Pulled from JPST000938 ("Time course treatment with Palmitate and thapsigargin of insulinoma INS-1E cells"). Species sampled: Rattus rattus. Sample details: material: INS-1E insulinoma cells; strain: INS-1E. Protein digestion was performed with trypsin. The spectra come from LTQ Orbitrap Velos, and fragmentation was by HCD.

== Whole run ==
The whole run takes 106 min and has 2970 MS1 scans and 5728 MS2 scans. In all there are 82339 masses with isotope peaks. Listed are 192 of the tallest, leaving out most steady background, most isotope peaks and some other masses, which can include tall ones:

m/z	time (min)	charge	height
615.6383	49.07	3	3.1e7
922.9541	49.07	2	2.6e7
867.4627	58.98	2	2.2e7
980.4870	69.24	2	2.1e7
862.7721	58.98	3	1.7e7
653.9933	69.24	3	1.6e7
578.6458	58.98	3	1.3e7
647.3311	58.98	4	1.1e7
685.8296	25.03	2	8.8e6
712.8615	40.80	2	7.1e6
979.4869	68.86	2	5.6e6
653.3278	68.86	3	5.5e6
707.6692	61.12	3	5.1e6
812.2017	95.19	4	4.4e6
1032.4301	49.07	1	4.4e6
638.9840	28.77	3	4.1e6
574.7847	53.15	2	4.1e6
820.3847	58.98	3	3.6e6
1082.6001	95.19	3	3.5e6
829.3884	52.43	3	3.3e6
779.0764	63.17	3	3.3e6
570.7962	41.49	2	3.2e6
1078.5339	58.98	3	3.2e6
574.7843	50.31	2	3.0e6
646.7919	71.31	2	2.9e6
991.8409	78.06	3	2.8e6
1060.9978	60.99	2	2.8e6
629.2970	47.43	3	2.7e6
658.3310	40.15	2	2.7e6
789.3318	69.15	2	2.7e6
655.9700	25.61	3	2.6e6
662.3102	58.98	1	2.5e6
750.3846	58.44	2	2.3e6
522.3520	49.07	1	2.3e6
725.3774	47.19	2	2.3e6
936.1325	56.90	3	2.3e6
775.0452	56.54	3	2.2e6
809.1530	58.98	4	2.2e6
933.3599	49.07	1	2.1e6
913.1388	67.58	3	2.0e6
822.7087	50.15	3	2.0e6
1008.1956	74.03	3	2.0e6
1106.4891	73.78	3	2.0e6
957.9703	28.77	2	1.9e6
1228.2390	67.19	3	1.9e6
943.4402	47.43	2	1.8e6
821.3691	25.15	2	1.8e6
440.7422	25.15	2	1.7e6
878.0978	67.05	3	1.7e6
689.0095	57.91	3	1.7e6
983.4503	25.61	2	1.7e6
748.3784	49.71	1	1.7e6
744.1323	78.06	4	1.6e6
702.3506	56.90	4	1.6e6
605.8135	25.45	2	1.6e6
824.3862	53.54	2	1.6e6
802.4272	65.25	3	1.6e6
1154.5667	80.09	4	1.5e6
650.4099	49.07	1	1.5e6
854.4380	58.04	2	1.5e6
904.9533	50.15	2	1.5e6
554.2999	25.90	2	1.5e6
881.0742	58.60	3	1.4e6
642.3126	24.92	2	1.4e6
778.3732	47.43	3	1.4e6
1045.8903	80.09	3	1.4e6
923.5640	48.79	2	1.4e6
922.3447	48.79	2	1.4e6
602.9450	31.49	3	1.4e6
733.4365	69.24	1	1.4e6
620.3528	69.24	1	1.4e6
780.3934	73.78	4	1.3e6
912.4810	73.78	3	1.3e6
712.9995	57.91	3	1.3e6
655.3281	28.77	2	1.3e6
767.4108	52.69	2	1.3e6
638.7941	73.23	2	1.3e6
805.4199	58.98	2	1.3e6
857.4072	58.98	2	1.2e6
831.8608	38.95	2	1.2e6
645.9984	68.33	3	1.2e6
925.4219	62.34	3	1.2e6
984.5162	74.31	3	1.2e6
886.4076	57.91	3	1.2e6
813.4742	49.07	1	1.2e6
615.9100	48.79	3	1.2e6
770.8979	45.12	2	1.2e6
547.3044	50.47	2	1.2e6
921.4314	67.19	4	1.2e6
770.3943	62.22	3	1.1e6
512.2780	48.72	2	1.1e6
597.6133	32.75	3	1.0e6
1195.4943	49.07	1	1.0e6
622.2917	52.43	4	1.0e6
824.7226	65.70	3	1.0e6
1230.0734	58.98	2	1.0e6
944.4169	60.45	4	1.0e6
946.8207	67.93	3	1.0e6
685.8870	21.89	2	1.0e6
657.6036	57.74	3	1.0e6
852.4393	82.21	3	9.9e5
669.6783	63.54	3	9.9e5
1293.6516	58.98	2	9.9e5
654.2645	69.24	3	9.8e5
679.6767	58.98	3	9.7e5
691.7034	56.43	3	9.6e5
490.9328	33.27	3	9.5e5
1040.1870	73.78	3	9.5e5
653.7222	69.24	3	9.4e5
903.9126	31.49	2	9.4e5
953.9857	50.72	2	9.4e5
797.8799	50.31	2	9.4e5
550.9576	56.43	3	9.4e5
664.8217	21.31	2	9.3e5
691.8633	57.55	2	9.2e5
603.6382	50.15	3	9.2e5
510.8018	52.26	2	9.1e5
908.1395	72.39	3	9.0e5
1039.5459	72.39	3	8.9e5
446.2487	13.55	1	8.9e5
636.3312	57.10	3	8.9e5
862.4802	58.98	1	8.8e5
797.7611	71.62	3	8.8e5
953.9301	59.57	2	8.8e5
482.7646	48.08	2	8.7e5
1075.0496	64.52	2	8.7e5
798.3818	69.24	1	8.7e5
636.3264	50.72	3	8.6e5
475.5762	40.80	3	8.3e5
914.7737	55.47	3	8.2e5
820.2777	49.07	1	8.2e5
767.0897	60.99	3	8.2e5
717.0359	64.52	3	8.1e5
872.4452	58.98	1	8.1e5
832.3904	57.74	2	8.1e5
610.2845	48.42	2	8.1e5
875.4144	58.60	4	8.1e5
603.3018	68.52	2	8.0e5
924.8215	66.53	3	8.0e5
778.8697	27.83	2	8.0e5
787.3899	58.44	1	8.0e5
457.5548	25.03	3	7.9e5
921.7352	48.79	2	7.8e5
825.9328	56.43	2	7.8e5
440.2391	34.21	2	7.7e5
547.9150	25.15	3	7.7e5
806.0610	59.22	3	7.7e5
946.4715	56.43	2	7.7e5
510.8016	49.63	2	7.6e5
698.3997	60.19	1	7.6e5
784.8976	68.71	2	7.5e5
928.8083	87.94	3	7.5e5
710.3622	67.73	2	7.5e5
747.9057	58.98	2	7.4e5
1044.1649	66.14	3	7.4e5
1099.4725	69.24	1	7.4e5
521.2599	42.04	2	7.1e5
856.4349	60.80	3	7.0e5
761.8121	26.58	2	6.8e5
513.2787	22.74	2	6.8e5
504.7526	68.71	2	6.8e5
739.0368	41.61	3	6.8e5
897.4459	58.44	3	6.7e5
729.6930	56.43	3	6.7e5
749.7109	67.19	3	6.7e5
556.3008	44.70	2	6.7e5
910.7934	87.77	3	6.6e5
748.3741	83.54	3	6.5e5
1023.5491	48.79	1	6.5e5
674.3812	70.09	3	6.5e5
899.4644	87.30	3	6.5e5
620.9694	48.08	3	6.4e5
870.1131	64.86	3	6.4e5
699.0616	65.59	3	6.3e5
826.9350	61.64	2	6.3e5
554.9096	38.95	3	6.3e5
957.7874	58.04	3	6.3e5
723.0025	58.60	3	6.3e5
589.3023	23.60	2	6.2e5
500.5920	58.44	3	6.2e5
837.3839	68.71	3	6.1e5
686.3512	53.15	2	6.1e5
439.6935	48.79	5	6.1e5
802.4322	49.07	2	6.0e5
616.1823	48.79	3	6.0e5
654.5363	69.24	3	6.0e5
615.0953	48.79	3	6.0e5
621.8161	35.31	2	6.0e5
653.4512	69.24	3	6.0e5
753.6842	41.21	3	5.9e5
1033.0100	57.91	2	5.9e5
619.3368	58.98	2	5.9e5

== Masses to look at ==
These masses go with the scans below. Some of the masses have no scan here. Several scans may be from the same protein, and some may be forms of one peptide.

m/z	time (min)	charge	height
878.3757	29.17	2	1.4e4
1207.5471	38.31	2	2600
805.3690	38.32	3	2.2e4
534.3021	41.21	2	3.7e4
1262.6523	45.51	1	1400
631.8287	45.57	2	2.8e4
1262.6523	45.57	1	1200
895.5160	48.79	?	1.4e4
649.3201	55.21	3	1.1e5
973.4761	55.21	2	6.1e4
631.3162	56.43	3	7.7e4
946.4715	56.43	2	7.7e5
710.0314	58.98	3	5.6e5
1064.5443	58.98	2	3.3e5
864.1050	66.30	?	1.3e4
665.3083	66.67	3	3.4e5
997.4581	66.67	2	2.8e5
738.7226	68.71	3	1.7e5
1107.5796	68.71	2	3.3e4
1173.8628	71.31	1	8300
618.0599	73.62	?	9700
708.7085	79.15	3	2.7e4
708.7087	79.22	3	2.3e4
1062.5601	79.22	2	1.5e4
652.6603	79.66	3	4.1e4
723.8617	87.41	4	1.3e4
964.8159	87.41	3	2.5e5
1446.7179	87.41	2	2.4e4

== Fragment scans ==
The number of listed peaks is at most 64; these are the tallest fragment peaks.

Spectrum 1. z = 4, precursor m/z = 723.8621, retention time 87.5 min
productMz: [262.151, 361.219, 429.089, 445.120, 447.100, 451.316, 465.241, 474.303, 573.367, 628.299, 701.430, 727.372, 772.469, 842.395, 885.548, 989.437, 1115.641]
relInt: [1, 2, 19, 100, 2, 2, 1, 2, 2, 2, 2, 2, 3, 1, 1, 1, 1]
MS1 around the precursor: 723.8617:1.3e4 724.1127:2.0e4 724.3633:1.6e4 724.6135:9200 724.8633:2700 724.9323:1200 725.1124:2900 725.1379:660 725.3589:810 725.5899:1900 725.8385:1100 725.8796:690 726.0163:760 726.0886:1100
Identified fragments:
ion	m/z
y2 +SR	262.151
y3 +V	361.219
y4 +I	474.303
y5 +V	573.367
y6 +Q	701.430
y7 +A	772.469
y8 +L	885.548
y10 +TE	1115.641
b1 +(itraq8)-C(cam)	465.241
b2 +Y	628.299
b3 +V	727.372
b4 +D	842.395
b5 +M(ox)	989.437
Assignment: (itraq8)-C(cam)YVDM(ox)STVDADTVTELAQVIVSR (secure)
Protein: Cytokine-like nuclear factor N-PAC (Glyr1, Q5RKH0, Rattus norvegicus)

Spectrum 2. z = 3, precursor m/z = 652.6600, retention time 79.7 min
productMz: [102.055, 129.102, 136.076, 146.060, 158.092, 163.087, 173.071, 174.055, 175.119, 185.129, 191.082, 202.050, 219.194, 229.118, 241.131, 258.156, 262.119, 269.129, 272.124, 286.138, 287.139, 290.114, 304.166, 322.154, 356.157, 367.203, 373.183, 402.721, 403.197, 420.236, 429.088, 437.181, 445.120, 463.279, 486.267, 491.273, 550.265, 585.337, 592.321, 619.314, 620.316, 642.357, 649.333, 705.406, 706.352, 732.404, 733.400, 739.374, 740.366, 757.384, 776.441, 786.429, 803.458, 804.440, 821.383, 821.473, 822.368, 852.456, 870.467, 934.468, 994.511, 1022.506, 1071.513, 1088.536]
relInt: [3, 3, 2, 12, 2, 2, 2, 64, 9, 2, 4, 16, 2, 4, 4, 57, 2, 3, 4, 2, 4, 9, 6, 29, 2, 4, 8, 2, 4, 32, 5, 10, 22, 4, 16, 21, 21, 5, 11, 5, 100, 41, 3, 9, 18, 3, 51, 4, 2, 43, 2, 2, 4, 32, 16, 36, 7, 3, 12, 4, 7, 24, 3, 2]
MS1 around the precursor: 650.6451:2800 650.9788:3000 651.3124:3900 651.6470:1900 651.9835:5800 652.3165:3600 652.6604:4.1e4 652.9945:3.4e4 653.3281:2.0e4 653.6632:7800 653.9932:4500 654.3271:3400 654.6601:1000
Identified fragments:
ion	m/z
y1 +R	175.119
y2 +M(ox)	322.154
y3 +D	437.181
y4 +L	550.265
y5 +V	649.333
y6 +G	706.352
y7 +D	821.383
y8 +I	934.468
b1 +(itraq8)-D	420.236
b2 +A	491.273
b3 +E	620.316
b4 +L	733.400
b5 +A	804.440
b6 +W(diox)	1022.506
y1-NH3	158.092
y2-CH4SO	258.156
y3-CH4SO	373.183
y4-CH4SO	486.267
y5-CH4SO	585.337
y6-CH4SO	642.357
y7-CH4SO	757.384
y8-CH4SO	870.467
y9-CH4SO	1088.536
b5-H2O	786.429
a2	463.279
a3	592.321
a4	705.406
a5	776.441
a6	994.511
internal LA	185.129
internal ID	229.118
internal AW(diox)-CO	262.119
internal DGV	272.124
internal IDG	286.138
internal AW(diox)	290.114
internal LAW(diox)	403.197
imm(E)	102.055
Assignment: (itraq8)-DAELAW(diox)IDGVLDM(ox)R (probable)
Protein: Cleavage and polyadenylation specificity factor subunit 2 (Cpsf2, A0A0G2KA08, Rattus norvegicus)

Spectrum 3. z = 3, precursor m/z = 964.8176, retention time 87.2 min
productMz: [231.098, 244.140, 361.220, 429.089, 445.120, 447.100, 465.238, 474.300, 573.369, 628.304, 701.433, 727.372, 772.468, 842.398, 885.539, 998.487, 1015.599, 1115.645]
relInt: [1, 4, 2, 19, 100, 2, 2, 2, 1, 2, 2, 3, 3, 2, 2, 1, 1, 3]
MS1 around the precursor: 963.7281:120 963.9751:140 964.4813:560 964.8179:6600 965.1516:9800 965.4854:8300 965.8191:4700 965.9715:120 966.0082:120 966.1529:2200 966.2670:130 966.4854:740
Same neutral mass as scan 1, in a different charge state and at about the same time. Recurring here: scan 1's b4, y3, y4, y5, y6, y7, y8 and y10.
Identified fragments:
ion	m/z
y3 +VSR	361.220
y4 +I	474.300
y5 +V	573.369
y6 +Q	701.433
y7 +A	772.468
y8 +L	885.539
y10 +TE	1115.645
b1 +(itraq8)-C(cam)	465.238
b2 +Y	628.304
b3 +V	727.372
b4 +D	842.398
y2-H2O	244.140
Assignment: (itraq8)-C(cam)YVDM(ox)STVDADTVTELAQVIVSR (secure)
Protein: Cytokine-like nuclear factor N-PAC (Glyr1, Q5RKH0, Rattus norvegicus)

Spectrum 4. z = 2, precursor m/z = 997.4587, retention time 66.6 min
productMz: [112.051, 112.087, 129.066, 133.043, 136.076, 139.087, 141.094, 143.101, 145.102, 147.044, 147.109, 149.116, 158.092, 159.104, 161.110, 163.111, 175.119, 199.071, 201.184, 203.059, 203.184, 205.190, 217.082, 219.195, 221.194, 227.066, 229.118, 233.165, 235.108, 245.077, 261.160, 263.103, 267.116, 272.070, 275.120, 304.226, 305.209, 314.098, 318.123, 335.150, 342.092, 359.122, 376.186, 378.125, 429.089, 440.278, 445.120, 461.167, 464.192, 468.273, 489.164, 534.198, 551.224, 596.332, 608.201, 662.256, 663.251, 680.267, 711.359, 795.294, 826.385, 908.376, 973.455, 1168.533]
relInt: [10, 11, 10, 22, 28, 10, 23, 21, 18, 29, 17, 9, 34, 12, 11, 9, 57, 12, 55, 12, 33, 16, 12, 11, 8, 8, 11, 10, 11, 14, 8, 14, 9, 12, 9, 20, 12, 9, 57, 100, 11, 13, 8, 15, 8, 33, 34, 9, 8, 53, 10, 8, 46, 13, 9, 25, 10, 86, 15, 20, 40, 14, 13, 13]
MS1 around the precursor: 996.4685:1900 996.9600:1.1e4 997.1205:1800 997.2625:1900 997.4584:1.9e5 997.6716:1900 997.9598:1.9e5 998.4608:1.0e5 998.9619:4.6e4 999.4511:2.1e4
Identified fragments:
ion	m/z
y1 +R	175.119
y2 +C(cam)	335.150
y3 +E	464.192
y4 +S	551.224
y5 +E	680.267
y6 +D	795.294
y7 +L	908.376
y9 +FL	1168.533
b1 +(itraq8)-Y	468.273
b2 +Q	596.332
b3 +D	711.359
b4 +D	826.385
b5 +F	973.455
y1-NH3	158.092
y2-NH3	318.123
y4-NH3	534.198
y5-H2O	662.256
a1	440.278
internal ES-H2O	199.071
internal ES	217.082
internal DE-H2O	227.066
internal LD	229.118
internal FL-CO	233.165
internal DF-CO	235.108
internal DE	245.077
internal FL	261.160
internal DF	263.103
internal QDD	359.122
internal DFL	376.186
internal DDF	378.125
imm(R-NH3)	112.087
imm(C(cam))	133.043
imm(Y)	136.076
whole tag	305.209
y5-H2O 13C	663.251
Assignment: (itraq8)-YQDDFLLDESEC(cam)R (secure)
Protein: Serine/threonine-protein kinase DCLK1 (Dclk1, A0A8I5ZWQ8, Rattus norvegicus)

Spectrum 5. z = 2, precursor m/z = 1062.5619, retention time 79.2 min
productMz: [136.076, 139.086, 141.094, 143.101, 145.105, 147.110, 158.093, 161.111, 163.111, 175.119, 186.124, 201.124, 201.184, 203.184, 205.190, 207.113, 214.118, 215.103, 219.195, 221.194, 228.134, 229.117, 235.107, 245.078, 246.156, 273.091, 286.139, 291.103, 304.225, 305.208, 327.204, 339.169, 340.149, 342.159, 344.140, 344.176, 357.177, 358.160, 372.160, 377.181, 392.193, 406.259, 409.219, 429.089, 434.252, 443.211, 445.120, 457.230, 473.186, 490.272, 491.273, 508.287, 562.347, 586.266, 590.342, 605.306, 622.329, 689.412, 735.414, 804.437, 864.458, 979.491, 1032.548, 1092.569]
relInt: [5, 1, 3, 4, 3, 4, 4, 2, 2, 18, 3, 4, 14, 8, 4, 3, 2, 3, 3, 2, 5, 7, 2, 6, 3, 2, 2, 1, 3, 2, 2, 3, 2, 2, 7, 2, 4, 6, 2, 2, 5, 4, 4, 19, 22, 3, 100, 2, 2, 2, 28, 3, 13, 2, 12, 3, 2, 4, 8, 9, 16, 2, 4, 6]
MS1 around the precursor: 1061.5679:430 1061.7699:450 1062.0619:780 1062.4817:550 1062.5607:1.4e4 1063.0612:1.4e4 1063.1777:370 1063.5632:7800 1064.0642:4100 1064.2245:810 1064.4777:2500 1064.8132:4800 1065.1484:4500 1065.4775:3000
Identified fragments:
ion	m/z
y1 +R	175.119
y2 +A	246.156
y3 +Y	409.219
y4 +V	508.287
y5 +N	622.329
y6 +L	735.414
y7 +E	864.458
y8 +D	979.491
y9 +L	1092.569
b1 +(itraq8)-E	434.252
b2 +G	491.273
b3 +V	590.342
b4 +V	689.412
b5 +D	804.437
b7 +LD	1032.548
y1-NH3	158.093
y3-NH3	392.193
y4-H2O	490.272
y5-NH3	605.306
a1	406.259
a3	562.347
internal NV-CO	186.124
internal DL-CO	201.124
internal YA-CO	207.113
internal NV	214.118
internal VD	215.103
internal LN	228.134
internal DL	229.117
internal YA	235.107
internal DE	245.078
internal LNV	327.204
internal ELN-H2O	339.169
internal LDE-H2O	340.149
internal DLD	344.140
internal ELN	357.177
internal LDE	358.160
internal NVY	377.181
internal VDLD	443.211
internal DLDL	457.230
internal DLDE	473.186
imm(Y)	136.076
whole tag	305.208
Assignment: (itraq8)-EGVVDLDLDELNVYAR (secure)
Protein: Nucleotidyltransferase MB21D2 (Mb21d2, D4ACS3, Rattus norvegicus)

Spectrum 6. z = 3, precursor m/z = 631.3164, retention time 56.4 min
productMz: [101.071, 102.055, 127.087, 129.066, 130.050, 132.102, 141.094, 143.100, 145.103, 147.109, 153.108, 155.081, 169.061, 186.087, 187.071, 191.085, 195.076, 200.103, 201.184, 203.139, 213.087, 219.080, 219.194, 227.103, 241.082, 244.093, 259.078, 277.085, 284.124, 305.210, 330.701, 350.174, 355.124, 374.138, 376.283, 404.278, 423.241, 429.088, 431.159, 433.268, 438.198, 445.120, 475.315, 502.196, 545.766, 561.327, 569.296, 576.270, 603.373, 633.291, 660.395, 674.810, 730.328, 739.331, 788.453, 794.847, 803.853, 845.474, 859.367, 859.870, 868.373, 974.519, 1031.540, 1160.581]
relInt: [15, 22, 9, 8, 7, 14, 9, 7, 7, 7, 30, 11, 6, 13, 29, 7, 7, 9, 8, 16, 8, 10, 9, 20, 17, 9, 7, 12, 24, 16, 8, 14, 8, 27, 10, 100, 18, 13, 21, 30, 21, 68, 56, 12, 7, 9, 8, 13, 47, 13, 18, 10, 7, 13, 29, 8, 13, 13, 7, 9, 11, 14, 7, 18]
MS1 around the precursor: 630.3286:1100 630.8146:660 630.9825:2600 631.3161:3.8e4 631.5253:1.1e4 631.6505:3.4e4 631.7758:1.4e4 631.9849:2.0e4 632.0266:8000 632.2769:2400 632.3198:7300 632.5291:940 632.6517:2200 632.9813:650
Identified fragments:
ion	m/z
y1 +L	132.102
y2 +A	203.139
y3 +M(ox)	350.174
y5 +PE	576.270
y6 +G	633.291
b1 +(itraq8)-V	404.278
b2 +A	475.315
b3 +Q	603.373
b4 +G	660.395
b5 +Q	788.453
b6 +G	845.474
b7 +E	974.519
b8 +G	1031.540
b9 +E	1160.581
y6-CH4SO	569.296
a1	376.283
internal GEG	244.093
internal GPE	284.124
internal PEM(ox)	374.138
internal GPEM(ox)	431.159
imm(Q)	101.071
imm(E)	102.055
whole tag	305.210
Assignment: (itraq8)-VAQGQGEGEVGPEM(ox)AL (secure)
Protein: NADH dehydrogenase [ubiquinone] 1 beta subcomplex subunit 7 (Ndufb7, D3ZLT1, Rattus norvegicus)

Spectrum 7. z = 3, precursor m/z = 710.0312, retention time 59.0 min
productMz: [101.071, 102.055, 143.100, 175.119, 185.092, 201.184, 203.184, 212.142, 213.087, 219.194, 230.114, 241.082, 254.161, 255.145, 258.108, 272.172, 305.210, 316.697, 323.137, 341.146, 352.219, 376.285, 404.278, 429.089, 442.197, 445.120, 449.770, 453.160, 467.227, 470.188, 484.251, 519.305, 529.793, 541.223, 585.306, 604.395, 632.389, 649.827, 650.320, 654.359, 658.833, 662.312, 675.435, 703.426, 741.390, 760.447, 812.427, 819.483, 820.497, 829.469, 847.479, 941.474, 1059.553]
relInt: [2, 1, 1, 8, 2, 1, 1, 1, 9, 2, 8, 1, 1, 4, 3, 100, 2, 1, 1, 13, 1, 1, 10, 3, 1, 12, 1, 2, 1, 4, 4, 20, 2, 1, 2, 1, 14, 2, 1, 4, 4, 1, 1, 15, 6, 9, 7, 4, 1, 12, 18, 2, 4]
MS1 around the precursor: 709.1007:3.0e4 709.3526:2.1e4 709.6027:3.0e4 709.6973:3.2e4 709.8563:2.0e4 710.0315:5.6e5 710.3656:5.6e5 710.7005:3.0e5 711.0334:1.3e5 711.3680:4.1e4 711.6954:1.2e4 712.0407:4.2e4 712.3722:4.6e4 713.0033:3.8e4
Identified fragments:
ion	m/z
y1 +R	175.119
y2 +P	272.172
y4 +PD	484.251
y6 +GL	654.359
y7 +S	741.390
y8 +A	812.427
y9 +E	941.474
b1 +(itraq8)-V	404.278
b2 +D	519.305
b3 +L	632.389
b4 +A	703.426
b5 +G	760.447
b6 +S	847.479
b8 +PD	1059.553
y2-H2O	254.161
y2-NH3	255.145
y3-H2O++	185.092
y4-NH3	467.227
b6-H2O	829.469
a1	376.285
a3	604.395
a4	675.435
a6	819.483
internal PD	213.087
internal QE-CO	230.114
internal QE	258.108
internal PDQ	341.146
internal PDQE	470.188
internal PDQEA	541.223
imm(Q)	101.071
imm(E)	102.055
whole tag	305.210
a6 13C	820.497
Assignment: (itraq8)-VDLAGSPDQEASGLPDPR (secure)
Protein: G-protein-signaling modulator 1 (Gpsm1, Q9R080, Rattus norvegicus)

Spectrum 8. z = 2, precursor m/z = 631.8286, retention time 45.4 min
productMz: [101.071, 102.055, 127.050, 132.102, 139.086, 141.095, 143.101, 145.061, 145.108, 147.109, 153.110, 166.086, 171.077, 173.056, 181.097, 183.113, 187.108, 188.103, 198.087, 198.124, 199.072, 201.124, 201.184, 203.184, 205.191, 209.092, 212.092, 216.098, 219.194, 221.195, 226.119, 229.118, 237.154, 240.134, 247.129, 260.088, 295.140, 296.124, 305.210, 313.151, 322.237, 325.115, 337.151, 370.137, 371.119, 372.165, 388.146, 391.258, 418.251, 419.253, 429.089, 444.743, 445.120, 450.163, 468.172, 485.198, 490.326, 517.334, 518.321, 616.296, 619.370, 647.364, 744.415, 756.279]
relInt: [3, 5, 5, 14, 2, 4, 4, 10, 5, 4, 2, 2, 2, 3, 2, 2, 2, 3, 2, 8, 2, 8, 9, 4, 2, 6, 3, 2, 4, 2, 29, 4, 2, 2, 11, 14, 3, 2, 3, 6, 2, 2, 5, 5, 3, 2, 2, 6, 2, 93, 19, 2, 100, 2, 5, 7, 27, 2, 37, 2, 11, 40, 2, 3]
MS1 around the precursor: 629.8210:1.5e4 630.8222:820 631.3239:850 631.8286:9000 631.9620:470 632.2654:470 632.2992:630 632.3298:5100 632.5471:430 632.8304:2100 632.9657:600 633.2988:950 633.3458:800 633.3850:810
Identified fragments:
ion	m/z
y1 +L	132.102
y2 +D	247.129
y6	616.296
b1 +(itraq8)-N	419.253
b2 +V	518.321
b3 +E	647.364
b4 +P	744.415
y2-H2O	229.118
a1	391.258
a2	490.326
a3	619.370
internal SG-H2O	127.050
internal SG	145.061
internal GD	173.056
internal QS-CO	188.103
internal QS-H2O	198.087
internal PQ-CO	198.124
internal QS	216.098
internal PQ	226.119
internal SGD	260.088
internal PQS-H2O	295.140
internal PQS	313.151
internal QSGD	388.146
internal PQSGD	485.198
imm(Q)	101.071
imm(E)	102.055
whole tag	305.210
Assignment: (itraq8)-NVEPQSGDL (secure)
Protein: Sorting nexin 29 (Tnfrsf17, D3ZKQ8, Rattus norvegicus)

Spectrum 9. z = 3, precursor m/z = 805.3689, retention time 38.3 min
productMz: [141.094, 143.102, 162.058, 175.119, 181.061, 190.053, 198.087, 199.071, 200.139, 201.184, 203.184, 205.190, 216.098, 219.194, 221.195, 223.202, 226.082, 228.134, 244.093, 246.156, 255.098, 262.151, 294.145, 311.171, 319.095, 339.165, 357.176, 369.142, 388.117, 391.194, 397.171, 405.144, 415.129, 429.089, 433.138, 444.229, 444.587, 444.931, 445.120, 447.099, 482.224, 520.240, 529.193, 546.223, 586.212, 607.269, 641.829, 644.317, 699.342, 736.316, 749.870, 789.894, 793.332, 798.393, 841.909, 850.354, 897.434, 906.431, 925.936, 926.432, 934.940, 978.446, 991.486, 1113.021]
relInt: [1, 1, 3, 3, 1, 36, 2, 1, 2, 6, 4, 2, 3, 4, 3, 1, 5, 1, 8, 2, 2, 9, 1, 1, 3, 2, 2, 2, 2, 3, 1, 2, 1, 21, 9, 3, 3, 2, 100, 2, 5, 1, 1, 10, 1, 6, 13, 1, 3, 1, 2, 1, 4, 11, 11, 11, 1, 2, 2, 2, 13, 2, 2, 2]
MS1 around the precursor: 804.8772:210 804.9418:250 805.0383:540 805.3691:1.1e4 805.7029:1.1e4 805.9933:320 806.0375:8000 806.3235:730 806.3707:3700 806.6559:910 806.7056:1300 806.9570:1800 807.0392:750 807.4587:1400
Identified fragments:
ion	m/z
y1 +R	175.119
y2 +S	262.151
y3 +E	391.194
y4 +E	520.240
y5 +S	607.269
y6 +E	736.316
y7 +G	793.332
y7++	397.171
y8 +G	850.354
y9++ +K(itraq8)	641.829
y10++ +D	699.342
y11++ +T	749.870
y12++ +P	798.393
y13++ +S	841.909
y14++ +E	906.431
y15++ +G	934.940
y16++ +L	991.486
y18++ +EN	1113.021
b1 +(ac)-M(ox)	190.053
b2 +E	319.095
b3 +N	433.138
b4 +L	546.223
y14-H2O++	897.434
y15-H2O++	925.936
y15-NH3++	926.432
b2-CH4SO	255.098
b3-CH4SO	369.142
b3-H2O	415.129
b4-CH4SO	482.224
b4-NH3	529.193
b5-NH3	586.212
a1	162.058
a3	405.144
internal NL-CO	200.139
internal EN-CO	216.098
internal EN-H2O	226.082
internal NL	228.134
internal EN	244.093
internal ENL-H2O	339.165
internal ENL	357.176
Assignment: (ac)-M(ox)ENLGESPTDK(itraq8)GGESEESR (secure)
Protein: Transcription initiation factor TFIID subunit 11 (Taf11l1, A0A8I6AFP5, Rattus norvegicus)

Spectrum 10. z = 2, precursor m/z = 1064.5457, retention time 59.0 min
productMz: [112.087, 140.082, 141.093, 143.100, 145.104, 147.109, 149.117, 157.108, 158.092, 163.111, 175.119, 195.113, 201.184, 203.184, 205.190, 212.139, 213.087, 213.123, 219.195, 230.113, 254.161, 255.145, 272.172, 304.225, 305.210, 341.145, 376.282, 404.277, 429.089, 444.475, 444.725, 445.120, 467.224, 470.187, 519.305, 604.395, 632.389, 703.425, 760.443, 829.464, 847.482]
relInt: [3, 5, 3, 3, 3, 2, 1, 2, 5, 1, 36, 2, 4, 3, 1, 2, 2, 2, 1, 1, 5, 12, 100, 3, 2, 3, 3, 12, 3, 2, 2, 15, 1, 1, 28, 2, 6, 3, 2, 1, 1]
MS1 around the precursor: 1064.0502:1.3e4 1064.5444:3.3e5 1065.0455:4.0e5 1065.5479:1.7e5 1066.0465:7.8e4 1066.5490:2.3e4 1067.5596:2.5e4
The same neutral mass as scan 7, at another charge and at about the same time. Recurring here: scan 7's b1, b2, b3, b4, b5, b6, y1 and y2.
Identified fragments:
ion	m/z
y1 +R	175.119
y2 +P	272.172
b1 +(itraq8)-V	404.277
b2 +D	519.305
b3 +L	632.389
b4 +A	703.425
b5 +G	760.443
b6 +S	847.482
y1-H2O	157.108
y1-NH3	158.092
y2-H2O	254.161
y2-NH3	255.145
y4-NH3	467.224
b6-H2O	829.464
a1	376.282
a3	604.395
internal PD	213.087
internal PDQ	341.145
internal PDQE	470.187
imm(R-NH3)	112.087
whole tag	305.210
Assignment: (itraq8)-VDLAGSPDQEASGLPDPR (probable)
Protein: G-protein-signaling modulator 1 (Gpsm1, Q9R080, Rattus norvegicus)

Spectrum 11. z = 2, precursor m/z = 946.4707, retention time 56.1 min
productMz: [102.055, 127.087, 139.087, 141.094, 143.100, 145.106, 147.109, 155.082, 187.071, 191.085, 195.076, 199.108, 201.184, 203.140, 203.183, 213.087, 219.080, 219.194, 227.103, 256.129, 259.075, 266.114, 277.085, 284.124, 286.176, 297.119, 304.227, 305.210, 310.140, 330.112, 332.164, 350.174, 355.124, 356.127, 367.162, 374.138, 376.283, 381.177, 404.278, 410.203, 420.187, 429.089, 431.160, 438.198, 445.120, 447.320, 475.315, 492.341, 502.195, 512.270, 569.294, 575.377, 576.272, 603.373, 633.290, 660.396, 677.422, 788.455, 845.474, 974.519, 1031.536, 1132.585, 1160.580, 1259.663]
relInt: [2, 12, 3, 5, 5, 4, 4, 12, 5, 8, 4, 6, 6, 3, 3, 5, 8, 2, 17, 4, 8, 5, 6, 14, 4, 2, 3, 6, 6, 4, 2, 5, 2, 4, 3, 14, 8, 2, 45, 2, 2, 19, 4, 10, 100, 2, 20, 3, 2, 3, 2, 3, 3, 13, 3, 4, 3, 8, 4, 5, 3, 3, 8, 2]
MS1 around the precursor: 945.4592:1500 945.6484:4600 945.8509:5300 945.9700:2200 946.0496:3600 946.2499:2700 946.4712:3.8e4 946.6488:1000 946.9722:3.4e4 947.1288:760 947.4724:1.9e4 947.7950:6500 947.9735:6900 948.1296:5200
The same neutral mass as scan 6, at another charge and at about the same time. The peaks in common include scan 6's b6, b7, b8, b9, y2, y3, y5 and y6.
Identified fragments:
ion	m/z
y2 +AL	203.140
y3 +M(ox)	350.174
y5 +PE	576.272
y6 +G	633.290
b1 +(itraq8)-V	404.278
b2 +A	475.315
b3 +Q	603.373
b4 +G	660.396
b5 +Q	788.455
b6 +G	845.474
b7 +E	974.519
b8 +G	1031.536
b9 +E	1160.580
b10 +V	1259.663
y3-CH4SO	286.176
y3-H2O	332.164
y5-CH4SO	512.270
y6-CH4SO	569.294
a1	376.283
a2	447.320
a3	575.377
a9	1132.585
internal GPE-H2O	266.114
internal GPE	284.124
internal PEM(ox)-H2O	356.127
internal PEM(ox)	374.138
internal GPEM(ox)	431.160
imm(E)	102.055
whole tag	305.210
Assignment: (itraq8)-VAQGQGEGEVGPEM(ox)AL (secure)
Protein: NADH dehydrogenase [ubiquinone] 1 beta subcomplex subunit 7 (Ndufb7, D3ZLT1, Rattus norvegicus)

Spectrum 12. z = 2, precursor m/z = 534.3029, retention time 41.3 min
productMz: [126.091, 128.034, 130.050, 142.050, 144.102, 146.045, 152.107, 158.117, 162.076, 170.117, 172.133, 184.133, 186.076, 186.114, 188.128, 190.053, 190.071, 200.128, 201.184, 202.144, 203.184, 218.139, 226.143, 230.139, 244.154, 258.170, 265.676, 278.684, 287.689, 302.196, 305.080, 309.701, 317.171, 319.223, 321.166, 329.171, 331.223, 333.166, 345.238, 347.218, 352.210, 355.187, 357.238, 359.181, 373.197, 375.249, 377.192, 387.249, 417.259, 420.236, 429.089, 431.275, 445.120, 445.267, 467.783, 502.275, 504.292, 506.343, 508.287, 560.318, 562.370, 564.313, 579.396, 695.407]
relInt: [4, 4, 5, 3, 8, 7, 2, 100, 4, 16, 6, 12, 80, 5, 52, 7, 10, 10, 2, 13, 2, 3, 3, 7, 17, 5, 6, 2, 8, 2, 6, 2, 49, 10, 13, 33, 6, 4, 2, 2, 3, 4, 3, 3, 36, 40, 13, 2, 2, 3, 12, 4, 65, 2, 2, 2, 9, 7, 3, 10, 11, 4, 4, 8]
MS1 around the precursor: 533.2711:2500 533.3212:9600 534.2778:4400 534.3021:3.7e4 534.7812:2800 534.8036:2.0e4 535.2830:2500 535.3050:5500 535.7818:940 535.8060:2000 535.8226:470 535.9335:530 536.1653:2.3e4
Identified fragments: none
Assignment: no confident match

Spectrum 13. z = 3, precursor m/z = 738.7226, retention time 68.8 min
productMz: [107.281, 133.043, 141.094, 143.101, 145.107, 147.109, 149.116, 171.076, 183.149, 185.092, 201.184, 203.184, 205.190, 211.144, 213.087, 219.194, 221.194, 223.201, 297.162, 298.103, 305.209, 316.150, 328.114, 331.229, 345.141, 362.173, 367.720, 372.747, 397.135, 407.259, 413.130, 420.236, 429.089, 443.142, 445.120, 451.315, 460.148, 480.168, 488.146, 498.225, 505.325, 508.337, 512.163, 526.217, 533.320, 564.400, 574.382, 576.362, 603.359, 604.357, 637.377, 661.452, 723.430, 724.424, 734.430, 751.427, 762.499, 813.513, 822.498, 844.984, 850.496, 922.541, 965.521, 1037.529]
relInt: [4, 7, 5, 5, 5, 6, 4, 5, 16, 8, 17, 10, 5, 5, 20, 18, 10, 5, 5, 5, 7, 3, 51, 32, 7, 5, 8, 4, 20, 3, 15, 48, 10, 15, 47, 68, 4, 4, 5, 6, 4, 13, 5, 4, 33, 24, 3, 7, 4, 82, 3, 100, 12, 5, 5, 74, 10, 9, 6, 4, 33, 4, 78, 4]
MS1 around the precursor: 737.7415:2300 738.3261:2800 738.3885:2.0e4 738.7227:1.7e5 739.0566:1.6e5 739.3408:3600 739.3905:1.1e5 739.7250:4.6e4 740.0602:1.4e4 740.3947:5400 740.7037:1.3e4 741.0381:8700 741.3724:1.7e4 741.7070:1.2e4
Identified fragments:
ion	m/z
y1 +K(itraq8)	451.315
y2 +L	564.400
y3 +P	661.452
y3++	331.229
y4 +T	762.499
b1 +(itraq8)-D	420.236
b2 +L	533.320
b3 +A	604.357
b4 +F	751.427
b5 +V	850.496
b6 +D	965.521
y4-H2O++	372.747
a2	505.325
a3	576.362
a4	723.430
a5	822.498
internal PL-CO	183.149
internal DP-CO	185.092
internal PL	211.144
internal DP	213.087
internal DPD	328.114
internal FVD	362.173
internal DPDD	443.142
internal PDDC(cam)	488.146
imm(C(cam))	133.043
whole tag	305.209
a4 13C	724.424
Assignment: (itraq8)-DLAFVDPDDC(cam)TPLK(itraq8) (secure)
Protein: Metal transporter CNNM2 (Cnnm2, Q5U2P1, Rattus norvegicus) (or a close relative)

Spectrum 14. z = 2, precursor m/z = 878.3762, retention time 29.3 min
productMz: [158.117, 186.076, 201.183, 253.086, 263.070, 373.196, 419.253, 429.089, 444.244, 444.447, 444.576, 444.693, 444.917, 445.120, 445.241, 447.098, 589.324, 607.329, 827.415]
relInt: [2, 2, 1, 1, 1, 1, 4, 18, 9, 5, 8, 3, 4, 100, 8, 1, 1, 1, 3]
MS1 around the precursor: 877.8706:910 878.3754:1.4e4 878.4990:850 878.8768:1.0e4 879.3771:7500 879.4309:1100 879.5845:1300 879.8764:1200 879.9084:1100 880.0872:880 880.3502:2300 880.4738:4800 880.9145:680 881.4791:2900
Identified fragments:
ion	m/z
y2 +M(ox)S	253.086
b1 +(itraq8)-N	419.253
b3 +ST	607.329
b5 +YG	827.415
b3-H2O	589.324
Assignment: (itraq8)-NSTYGVNSNDM(ox)M(ox)S (probable)
Protein: Exportin 7 (Xpo7, F1LQM9, Rattus norvegicus)

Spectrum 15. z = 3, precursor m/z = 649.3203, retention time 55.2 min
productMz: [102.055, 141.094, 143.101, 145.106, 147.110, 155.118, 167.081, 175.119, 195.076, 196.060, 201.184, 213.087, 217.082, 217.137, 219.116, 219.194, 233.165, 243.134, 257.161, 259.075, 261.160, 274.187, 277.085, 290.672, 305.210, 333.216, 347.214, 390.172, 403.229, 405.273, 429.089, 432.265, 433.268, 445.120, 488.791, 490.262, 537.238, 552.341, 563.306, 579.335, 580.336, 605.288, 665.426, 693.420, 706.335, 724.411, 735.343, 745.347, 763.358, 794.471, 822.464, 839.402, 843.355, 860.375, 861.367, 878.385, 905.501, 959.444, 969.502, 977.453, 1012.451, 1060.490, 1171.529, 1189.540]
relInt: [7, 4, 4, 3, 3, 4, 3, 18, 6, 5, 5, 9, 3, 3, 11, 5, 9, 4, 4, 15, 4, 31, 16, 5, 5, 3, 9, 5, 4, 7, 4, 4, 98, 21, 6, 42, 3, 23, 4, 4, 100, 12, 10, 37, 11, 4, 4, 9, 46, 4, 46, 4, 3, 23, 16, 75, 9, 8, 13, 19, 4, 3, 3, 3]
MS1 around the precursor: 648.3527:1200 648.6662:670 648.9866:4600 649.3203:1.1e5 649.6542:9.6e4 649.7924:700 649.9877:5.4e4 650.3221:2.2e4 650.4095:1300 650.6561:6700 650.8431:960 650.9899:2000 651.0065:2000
Identified fragments:
ion	m/z
y1 +R	175.119
y2 +V	274.187
y3 +E	403.229
y4 +S	490.262
y5 +D	605.288
y6 +T	706.335
y7 +G	763.358
y8 +N(deam)	878.385
y9 +V	977.453
b1 +(itraq8)-Q	433.268
b2 +F	580.336
b3 +I	693.420
b4 +E	822.464
b5 +M(ox)	969.502
y2-NH3	257.161
y7-H2O	745.347
y8-H2O	860.375
y9-H2O	959.444
y10-CH4SO	1060.490
y11-CH4SO	1189.540
b5-CH4SO	905.501
a1	405.273
a2	552.341
a3	665.426
a4	794.471
internal TD	217.082
internal FI-CO	233.165
internal IE	243.134
internal EM(ox)-H2O	259.075
internal FI	261.160
internal EM(ox)	277.085
internal IEM(ox)	390.172
internal FIEM(ox)	537.238
imm(E)	102.055
whole tag	305.210
y8-H2O 13C	861.367
Assignment: (itraq8)-QFIEM(ox)VN(deam)GTDSEVR (secure)
Protein: RAN binding protein 9 (Ranbp9, A0A8I5Y176, Rattus norvegicus)

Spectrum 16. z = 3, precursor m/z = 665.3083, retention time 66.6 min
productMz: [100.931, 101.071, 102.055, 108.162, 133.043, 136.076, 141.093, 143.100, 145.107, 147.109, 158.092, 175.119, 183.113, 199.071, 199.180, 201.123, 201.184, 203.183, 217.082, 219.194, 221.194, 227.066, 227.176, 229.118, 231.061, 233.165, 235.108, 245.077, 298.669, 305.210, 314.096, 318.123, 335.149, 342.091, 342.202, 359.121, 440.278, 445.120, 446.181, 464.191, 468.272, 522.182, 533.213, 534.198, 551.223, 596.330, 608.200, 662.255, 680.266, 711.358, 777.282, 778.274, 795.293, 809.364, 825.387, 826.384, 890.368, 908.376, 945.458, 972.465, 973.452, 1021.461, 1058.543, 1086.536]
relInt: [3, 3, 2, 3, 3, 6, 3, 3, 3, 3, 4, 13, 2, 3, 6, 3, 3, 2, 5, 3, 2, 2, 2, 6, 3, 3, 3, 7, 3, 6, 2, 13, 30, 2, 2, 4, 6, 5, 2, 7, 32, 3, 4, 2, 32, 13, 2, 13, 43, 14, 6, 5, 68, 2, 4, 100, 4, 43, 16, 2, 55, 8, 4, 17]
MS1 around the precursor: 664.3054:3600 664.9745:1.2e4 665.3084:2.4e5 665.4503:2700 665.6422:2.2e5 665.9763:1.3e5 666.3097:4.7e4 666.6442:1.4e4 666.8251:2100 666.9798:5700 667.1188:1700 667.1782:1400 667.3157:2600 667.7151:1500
The same neutral mass as scan 4, at another charge and at about the same time. The peaks in common include that scan's b5, y1, y2, y3, y4, y5, y6 and y7.
Identified fragments:
ion	m/z
y1 +R	175.119
y2 +C(cam)	335.149
y3 +E	464.191
y4 +S	551.223
y5 +E	680.266
y6 +D	795.293
y7 +L	908.376
y8 +L	1021.461
b1 +(itraq8)-Y	468.272
b2 +Q	596.330
b3 +D	711.358
b4 +D	826.384
b5 +F	973.452
b6 +L	1086.536
y1-NH3	158.092
y2-NH3	318.123
y3-H2O	446.181
y4-H2O	533.213
y4-NH3	534.198
y5-H2O	662.255
y6-H2O	777.282
y7-H2O	890.368
b4-NH3	809.364
a1	440.278
a5	945.458
a6	1058.543
internal ES-H2O	199.071
internal LL-CO	199.180
internal LD-CO	201.123
internal ES	217.082
internal DE-H2O	227.066
internal LL	227.176
internal LD	229.118
internal DD	231.061
internal DE	245.077
internal LLD	342.202
internal QDD	359.121
imm(Q)	101.071
imm(E)	102.055
imm(C(cam))	133.043
imm(Y)	136.076
whole tag	305.210
y6-H2O 13C	778.274
Assignment: (itraq8)-YQDDFLLDESEC(cam)R (secure)
Protein: Serine/threonine-protein kinase DCLK1 (Dclk1, A0A8I5ZWQ8, Rattus norvegicus)

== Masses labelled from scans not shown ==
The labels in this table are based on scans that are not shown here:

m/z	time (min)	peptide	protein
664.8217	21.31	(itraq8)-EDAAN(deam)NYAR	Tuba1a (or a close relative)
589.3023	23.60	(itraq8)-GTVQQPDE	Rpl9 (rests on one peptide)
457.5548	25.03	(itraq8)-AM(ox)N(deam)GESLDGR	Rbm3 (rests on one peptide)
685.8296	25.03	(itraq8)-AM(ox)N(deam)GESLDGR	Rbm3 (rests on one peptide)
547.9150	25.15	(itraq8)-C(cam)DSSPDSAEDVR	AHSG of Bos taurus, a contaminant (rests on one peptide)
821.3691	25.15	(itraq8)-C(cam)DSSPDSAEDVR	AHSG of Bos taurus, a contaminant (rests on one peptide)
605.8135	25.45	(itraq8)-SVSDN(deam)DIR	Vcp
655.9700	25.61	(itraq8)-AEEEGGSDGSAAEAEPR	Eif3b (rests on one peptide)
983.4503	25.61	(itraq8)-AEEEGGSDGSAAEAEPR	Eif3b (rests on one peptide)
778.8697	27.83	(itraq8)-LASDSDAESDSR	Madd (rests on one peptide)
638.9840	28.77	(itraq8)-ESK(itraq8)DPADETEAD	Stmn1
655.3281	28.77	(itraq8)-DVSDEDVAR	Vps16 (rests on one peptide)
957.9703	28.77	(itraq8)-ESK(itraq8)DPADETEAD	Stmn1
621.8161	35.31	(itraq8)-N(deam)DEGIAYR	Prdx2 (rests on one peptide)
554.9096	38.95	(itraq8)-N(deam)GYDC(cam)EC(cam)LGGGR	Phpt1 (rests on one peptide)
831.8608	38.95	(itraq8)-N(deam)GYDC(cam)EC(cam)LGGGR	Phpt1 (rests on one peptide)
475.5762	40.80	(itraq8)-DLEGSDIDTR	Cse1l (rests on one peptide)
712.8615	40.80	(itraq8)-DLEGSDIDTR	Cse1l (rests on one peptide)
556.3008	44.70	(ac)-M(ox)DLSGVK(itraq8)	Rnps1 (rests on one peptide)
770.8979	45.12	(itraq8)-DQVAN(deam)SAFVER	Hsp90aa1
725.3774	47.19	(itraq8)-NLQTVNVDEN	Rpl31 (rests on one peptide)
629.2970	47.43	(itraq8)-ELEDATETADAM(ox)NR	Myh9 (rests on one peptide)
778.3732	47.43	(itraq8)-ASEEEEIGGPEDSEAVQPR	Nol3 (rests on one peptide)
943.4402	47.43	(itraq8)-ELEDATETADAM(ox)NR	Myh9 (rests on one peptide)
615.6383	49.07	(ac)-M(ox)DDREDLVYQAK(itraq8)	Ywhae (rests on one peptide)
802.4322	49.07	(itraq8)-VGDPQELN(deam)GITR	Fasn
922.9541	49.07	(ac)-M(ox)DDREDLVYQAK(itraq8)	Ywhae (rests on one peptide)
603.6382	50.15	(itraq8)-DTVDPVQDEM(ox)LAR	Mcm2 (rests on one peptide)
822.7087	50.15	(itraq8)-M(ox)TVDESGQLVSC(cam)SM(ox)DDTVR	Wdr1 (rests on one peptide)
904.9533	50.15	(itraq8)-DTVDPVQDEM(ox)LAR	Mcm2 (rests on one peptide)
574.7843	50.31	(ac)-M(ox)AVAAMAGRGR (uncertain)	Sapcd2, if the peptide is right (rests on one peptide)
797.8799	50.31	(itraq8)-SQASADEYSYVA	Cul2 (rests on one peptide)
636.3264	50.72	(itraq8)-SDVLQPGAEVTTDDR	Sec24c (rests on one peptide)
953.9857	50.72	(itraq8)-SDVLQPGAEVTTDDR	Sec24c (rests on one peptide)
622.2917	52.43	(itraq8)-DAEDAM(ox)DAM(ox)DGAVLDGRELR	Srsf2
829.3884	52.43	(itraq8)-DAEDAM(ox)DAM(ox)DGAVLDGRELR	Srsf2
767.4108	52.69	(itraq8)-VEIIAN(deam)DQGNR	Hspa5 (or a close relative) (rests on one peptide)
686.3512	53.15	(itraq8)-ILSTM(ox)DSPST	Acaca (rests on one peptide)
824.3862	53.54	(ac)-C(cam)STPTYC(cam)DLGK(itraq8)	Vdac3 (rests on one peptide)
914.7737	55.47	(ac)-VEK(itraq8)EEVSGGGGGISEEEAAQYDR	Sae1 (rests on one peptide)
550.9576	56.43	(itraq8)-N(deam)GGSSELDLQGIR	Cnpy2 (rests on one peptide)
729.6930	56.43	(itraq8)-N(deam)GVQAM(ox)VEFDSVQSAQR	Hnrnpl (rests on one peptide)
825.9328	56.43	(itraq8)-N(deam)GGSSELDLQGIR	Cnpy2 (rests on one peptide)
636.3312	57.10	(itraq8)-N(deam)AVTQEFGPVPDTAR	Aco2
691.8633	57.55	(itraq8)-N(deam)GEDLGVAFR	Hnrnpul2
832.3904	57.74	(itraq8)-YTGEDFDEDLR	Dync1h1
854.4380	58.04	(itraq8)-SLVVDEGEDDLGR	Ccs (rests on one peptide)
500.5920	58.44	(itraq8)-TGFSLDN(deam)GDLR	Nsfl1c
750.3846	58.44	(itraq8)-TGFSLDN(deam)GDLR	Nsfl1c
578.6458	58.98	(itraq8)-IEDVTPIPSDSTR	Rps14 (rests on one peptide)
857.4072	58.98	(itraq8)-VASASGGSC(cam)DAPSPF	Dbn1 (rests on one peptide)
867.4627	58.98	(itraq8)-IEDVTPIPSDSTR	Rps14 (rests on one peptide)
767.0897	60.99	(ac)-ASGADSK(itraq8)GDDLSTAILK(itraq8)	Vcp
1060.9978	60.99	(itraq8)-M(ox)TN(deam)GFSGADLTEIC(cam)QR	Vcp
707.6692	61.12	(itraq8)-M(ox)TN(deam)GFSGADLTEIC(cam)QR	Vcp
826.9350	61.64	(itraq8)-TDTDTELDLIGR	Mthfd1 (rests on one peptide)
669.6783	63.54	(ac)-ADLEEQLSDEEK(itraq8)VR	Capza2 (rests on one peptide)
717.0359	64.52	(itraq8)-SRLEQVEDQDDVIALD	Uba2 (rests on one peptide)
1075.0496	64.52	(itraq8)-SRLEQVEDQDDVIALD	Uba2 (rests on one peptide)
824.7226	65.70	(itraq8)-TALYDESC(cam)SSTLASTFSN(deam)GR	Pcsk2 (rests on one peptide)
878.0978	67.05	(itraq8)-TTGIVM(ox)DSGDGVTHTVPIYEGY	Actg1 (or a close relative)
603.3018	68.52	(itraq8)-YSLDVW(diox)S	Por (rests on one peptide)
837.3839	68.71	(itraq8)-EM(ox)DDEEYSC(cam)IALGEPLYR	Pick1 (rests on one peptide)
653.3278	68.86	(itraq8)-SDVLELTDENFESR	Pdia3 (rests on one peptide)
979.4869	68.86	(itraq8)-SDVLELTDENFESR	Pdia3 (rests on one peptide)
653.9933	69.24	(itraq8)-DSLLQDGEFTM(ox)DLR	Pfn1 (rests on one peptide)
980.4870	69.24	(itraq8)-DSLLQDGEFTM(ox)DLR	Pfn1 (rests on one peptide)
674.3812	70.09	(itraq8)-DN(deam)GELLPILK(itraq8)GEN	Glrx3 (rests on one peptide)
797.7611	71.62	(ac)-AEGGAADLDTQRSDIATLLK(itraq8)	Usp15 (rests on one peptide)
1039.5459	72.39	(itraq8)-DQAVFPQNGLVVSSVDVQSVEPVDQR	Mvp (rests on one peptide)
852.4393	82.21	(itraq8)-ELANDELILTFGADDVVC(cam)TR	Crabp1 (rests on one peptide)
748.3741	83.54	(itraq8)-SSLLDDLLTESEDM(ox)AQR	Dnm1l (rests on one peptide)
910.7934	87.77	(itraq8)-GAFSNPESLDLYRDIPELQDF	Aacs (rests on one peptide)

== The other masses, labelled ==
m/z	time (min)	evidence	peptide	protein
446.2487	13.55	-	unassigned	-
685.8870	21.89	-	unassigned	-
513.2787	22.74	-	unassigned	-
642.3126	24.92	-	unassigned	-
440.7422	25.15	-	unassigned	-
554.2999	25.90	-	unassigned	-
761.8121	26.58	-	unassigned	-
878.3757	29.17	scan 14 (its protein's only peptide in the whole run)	(itraq8)-NSTYGVNSNDM(ox)M(ox)S	Xpo7 (rests on one peptide)
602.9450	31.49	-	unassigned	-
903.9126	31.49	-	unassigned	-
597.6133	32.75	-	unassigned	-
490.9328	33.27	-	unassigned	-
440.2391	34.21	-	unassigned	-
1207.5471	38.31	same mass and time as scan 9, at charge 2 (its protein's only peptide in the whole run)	(ac)-M(ox)ENLGESPTDK(itraq8)GGESEESR	Taf11l1 (rests on one peptide)
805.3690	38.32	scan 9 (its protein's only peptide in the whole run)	(ac)-M(ox)ENLGESPTDK(itraq8)GGESEESR	Taf11l1 (rests on one peptide)
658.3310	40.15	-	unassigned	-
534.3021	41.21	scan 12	unassigned	-
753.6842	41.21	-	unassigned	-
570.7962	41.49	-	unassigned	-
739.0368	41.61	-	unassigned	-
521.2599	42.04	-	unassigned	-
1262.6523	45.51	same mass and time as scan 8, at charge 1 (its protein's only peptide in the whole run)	(itraq8)-NVEPQSGDL	Tnfrsf17 (rests on one peptide)
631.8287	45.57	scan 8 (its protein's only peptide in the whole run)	(itraq8)-NVEPQSGDL	Tnfrsf17 (rests on one peptide)
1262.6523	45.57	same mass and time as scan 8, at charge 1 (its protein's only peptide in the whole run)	(itraq8)-NVEPQSGDL	Tnfrsf17 (rests on one peptide)
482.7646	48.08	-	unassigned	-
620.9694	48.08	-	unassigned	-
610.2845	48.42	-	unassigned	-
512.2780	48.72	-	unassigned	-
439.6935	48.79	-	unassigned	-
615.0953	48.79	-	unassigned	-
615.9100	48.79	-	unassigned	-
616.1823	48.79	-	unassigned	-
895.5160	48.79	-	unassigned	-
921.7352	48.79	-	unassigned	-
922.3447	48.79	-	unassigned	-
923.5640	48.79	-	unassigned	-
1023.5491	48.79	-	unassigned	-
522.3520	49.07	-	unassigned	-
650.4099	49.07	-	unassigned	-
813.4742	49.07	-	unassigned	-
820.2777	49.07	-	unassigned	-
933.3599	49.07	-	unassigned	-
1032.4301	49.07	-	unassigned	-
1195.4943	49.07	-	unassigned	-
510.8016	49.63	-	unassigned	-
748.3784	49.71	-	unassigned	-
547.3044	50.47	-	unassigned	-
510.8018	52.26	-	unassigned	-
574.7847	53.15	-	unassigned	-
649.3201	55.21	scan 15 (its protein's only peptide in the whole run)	(itraq8)-QFIEM(ox)VN(deam)GTDSEVR	Ranbp9 (rests on one peptide)
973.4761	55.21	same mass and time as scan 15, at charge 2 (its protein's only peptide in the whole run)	(itraq8)-QFIEM(ox)VN(deam)GTDSEVR	Ranbp9 (rests on one peptide)
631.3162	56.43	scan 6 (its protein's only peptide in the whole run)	(itraq8)-VAQGQGEGEVGPEM(ox)AL	Ndufb7 (rests on one peptide)
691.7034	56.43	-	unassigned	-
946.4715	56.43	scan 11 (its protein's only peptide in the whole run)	(itraq8)-VAQGQGEGEVGPEM(ox)AL	Ndufb7 (rests on one peptide)
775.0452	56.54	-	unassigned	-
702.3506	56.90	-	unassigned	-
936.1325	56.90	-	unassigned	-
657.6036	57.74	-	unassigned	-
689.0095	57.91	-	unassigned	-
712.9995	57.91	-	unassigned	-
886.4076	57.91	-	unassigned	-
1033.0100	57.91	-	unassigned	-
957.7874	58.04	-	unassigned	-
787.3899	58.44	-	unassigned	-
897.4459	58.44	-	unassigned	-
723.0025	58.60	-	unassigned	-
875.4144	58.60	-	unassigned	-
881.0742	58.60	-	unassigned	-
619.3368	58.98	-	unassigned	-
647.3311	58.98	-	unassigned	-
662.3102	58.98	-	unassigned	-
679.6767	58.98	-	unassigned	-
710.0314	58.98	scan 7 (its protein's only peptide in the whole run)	(itraq8)-VDLAGSPDQEASGLPDPR	Gpsm1 (rests on one peptide)
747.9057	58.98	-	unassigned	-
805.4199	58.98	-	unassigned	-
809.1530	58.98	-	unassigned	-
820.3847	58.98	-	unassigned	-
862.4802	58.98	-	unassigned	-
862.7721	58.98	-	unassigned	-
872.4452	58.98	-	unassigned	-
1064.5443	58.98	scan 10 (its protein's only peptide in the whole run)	(itraq8)-VDLAGSPDQEASGLPDPR	Gpsm1 (rests on one peptide)
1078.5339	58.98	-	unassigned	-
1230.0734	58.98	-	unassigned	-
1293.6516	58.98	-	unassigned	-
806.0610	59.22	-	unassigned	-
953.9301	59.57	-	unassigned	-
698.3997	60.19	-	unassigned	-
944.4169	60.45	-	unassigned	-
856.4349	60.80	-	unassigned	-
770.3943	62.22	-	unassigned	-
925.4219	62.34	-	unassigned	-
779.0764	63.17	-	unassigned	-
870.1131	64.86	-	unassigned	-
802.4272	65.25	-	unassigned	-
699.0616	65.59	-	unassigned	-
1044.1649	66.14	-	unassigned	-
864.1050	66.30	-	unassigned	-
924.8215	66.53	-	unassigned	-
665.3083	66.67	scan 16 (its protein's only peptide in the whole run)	(itraq8)-YQDDFLLDESEC(cam)R	Dclk1 (rests on one peptide)
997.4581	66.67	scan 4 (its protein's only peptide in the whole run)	(itraq8)-YQDDFLLDESEC(cam)R	Dclk1 (rests on one peptide)
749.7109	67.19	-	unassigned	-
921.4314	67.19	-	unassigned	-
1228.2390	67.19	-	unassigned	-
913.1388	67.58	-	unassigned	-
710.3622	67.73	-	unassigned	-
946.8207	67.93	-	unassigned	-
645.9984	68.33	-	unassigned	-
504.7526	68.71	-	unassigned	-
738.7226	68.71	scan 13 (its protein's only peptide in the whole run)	(itraq8)-DLAFVDPDDC(cam)TPLK(itraq8)	Cnnm2 (or a close relative) (rests on one peptide)
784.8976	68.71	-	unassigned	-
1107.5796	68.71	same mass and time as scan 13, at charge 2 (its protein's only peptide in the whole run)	(itraq8)-DLAFVDPDDC(cam)TPLK(itraq8)	Cnnm2 (or a close relative) (rests on one peptide)
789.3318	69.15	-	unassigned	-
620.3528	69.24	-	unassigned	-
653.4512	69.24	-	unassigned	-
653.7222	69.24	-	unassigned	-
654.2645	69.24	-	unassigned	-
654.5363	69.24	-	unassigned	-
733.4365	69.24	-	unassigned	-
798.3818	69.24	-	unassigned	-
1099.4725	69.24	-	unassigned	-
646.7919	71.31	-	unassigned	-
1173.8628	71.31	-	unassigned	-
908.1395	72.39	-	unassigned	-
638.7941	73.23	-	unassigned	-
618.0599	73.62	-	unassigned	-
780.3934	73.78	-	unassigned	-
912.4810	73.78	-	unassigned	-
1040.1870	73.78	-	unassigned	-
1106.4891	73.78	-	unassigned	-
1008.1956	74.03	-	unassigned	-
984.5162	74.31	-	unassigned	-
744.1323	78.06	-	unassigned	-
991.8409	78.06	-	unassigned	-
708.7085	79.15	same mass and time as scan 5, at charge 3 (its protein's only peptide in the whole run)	(itraq8)-EGVVDLDLDELNVYAR	Mb21d2 (rests on one peptide)
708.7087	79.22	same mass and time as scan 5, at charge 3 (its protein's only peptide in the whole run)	(itraq8)-EGVVDLDLDELNVYAR	Mb21d2 (rests on one peptide)
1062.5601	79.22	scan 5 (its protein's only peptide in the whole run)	(itraq8)-EGVVDLDLDELNVYAR	Mb21d2 (rests on one peptide)
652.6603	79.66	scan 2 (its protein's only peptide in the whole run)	(itraq8)-DAELAW(diox)IDGVLDM(ox)R	Cpsf2 (rests on one peptide)
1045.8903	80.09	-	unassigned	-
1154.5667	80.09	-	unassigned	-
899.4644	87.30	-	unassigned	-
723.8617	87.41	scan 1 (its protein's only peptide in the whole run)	(itraq8)-C(cam)YVDM(ox)STVDADTVTELAQVIVSR	Glyr1 (rests on one peptide)
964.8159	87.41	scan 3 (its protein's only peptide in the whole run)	(itraq8)-C(cam)YVDM(ox)STVDADTVTELAQVIVSR	Glyr1 (rests on one peptide)
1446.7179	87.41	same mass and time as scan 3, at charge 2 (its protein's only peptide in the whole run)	(itraq8)-C(cam)YVDM(ox)STVDADTVTELAQVIVSR	Glyr1 (rests on one peptide)
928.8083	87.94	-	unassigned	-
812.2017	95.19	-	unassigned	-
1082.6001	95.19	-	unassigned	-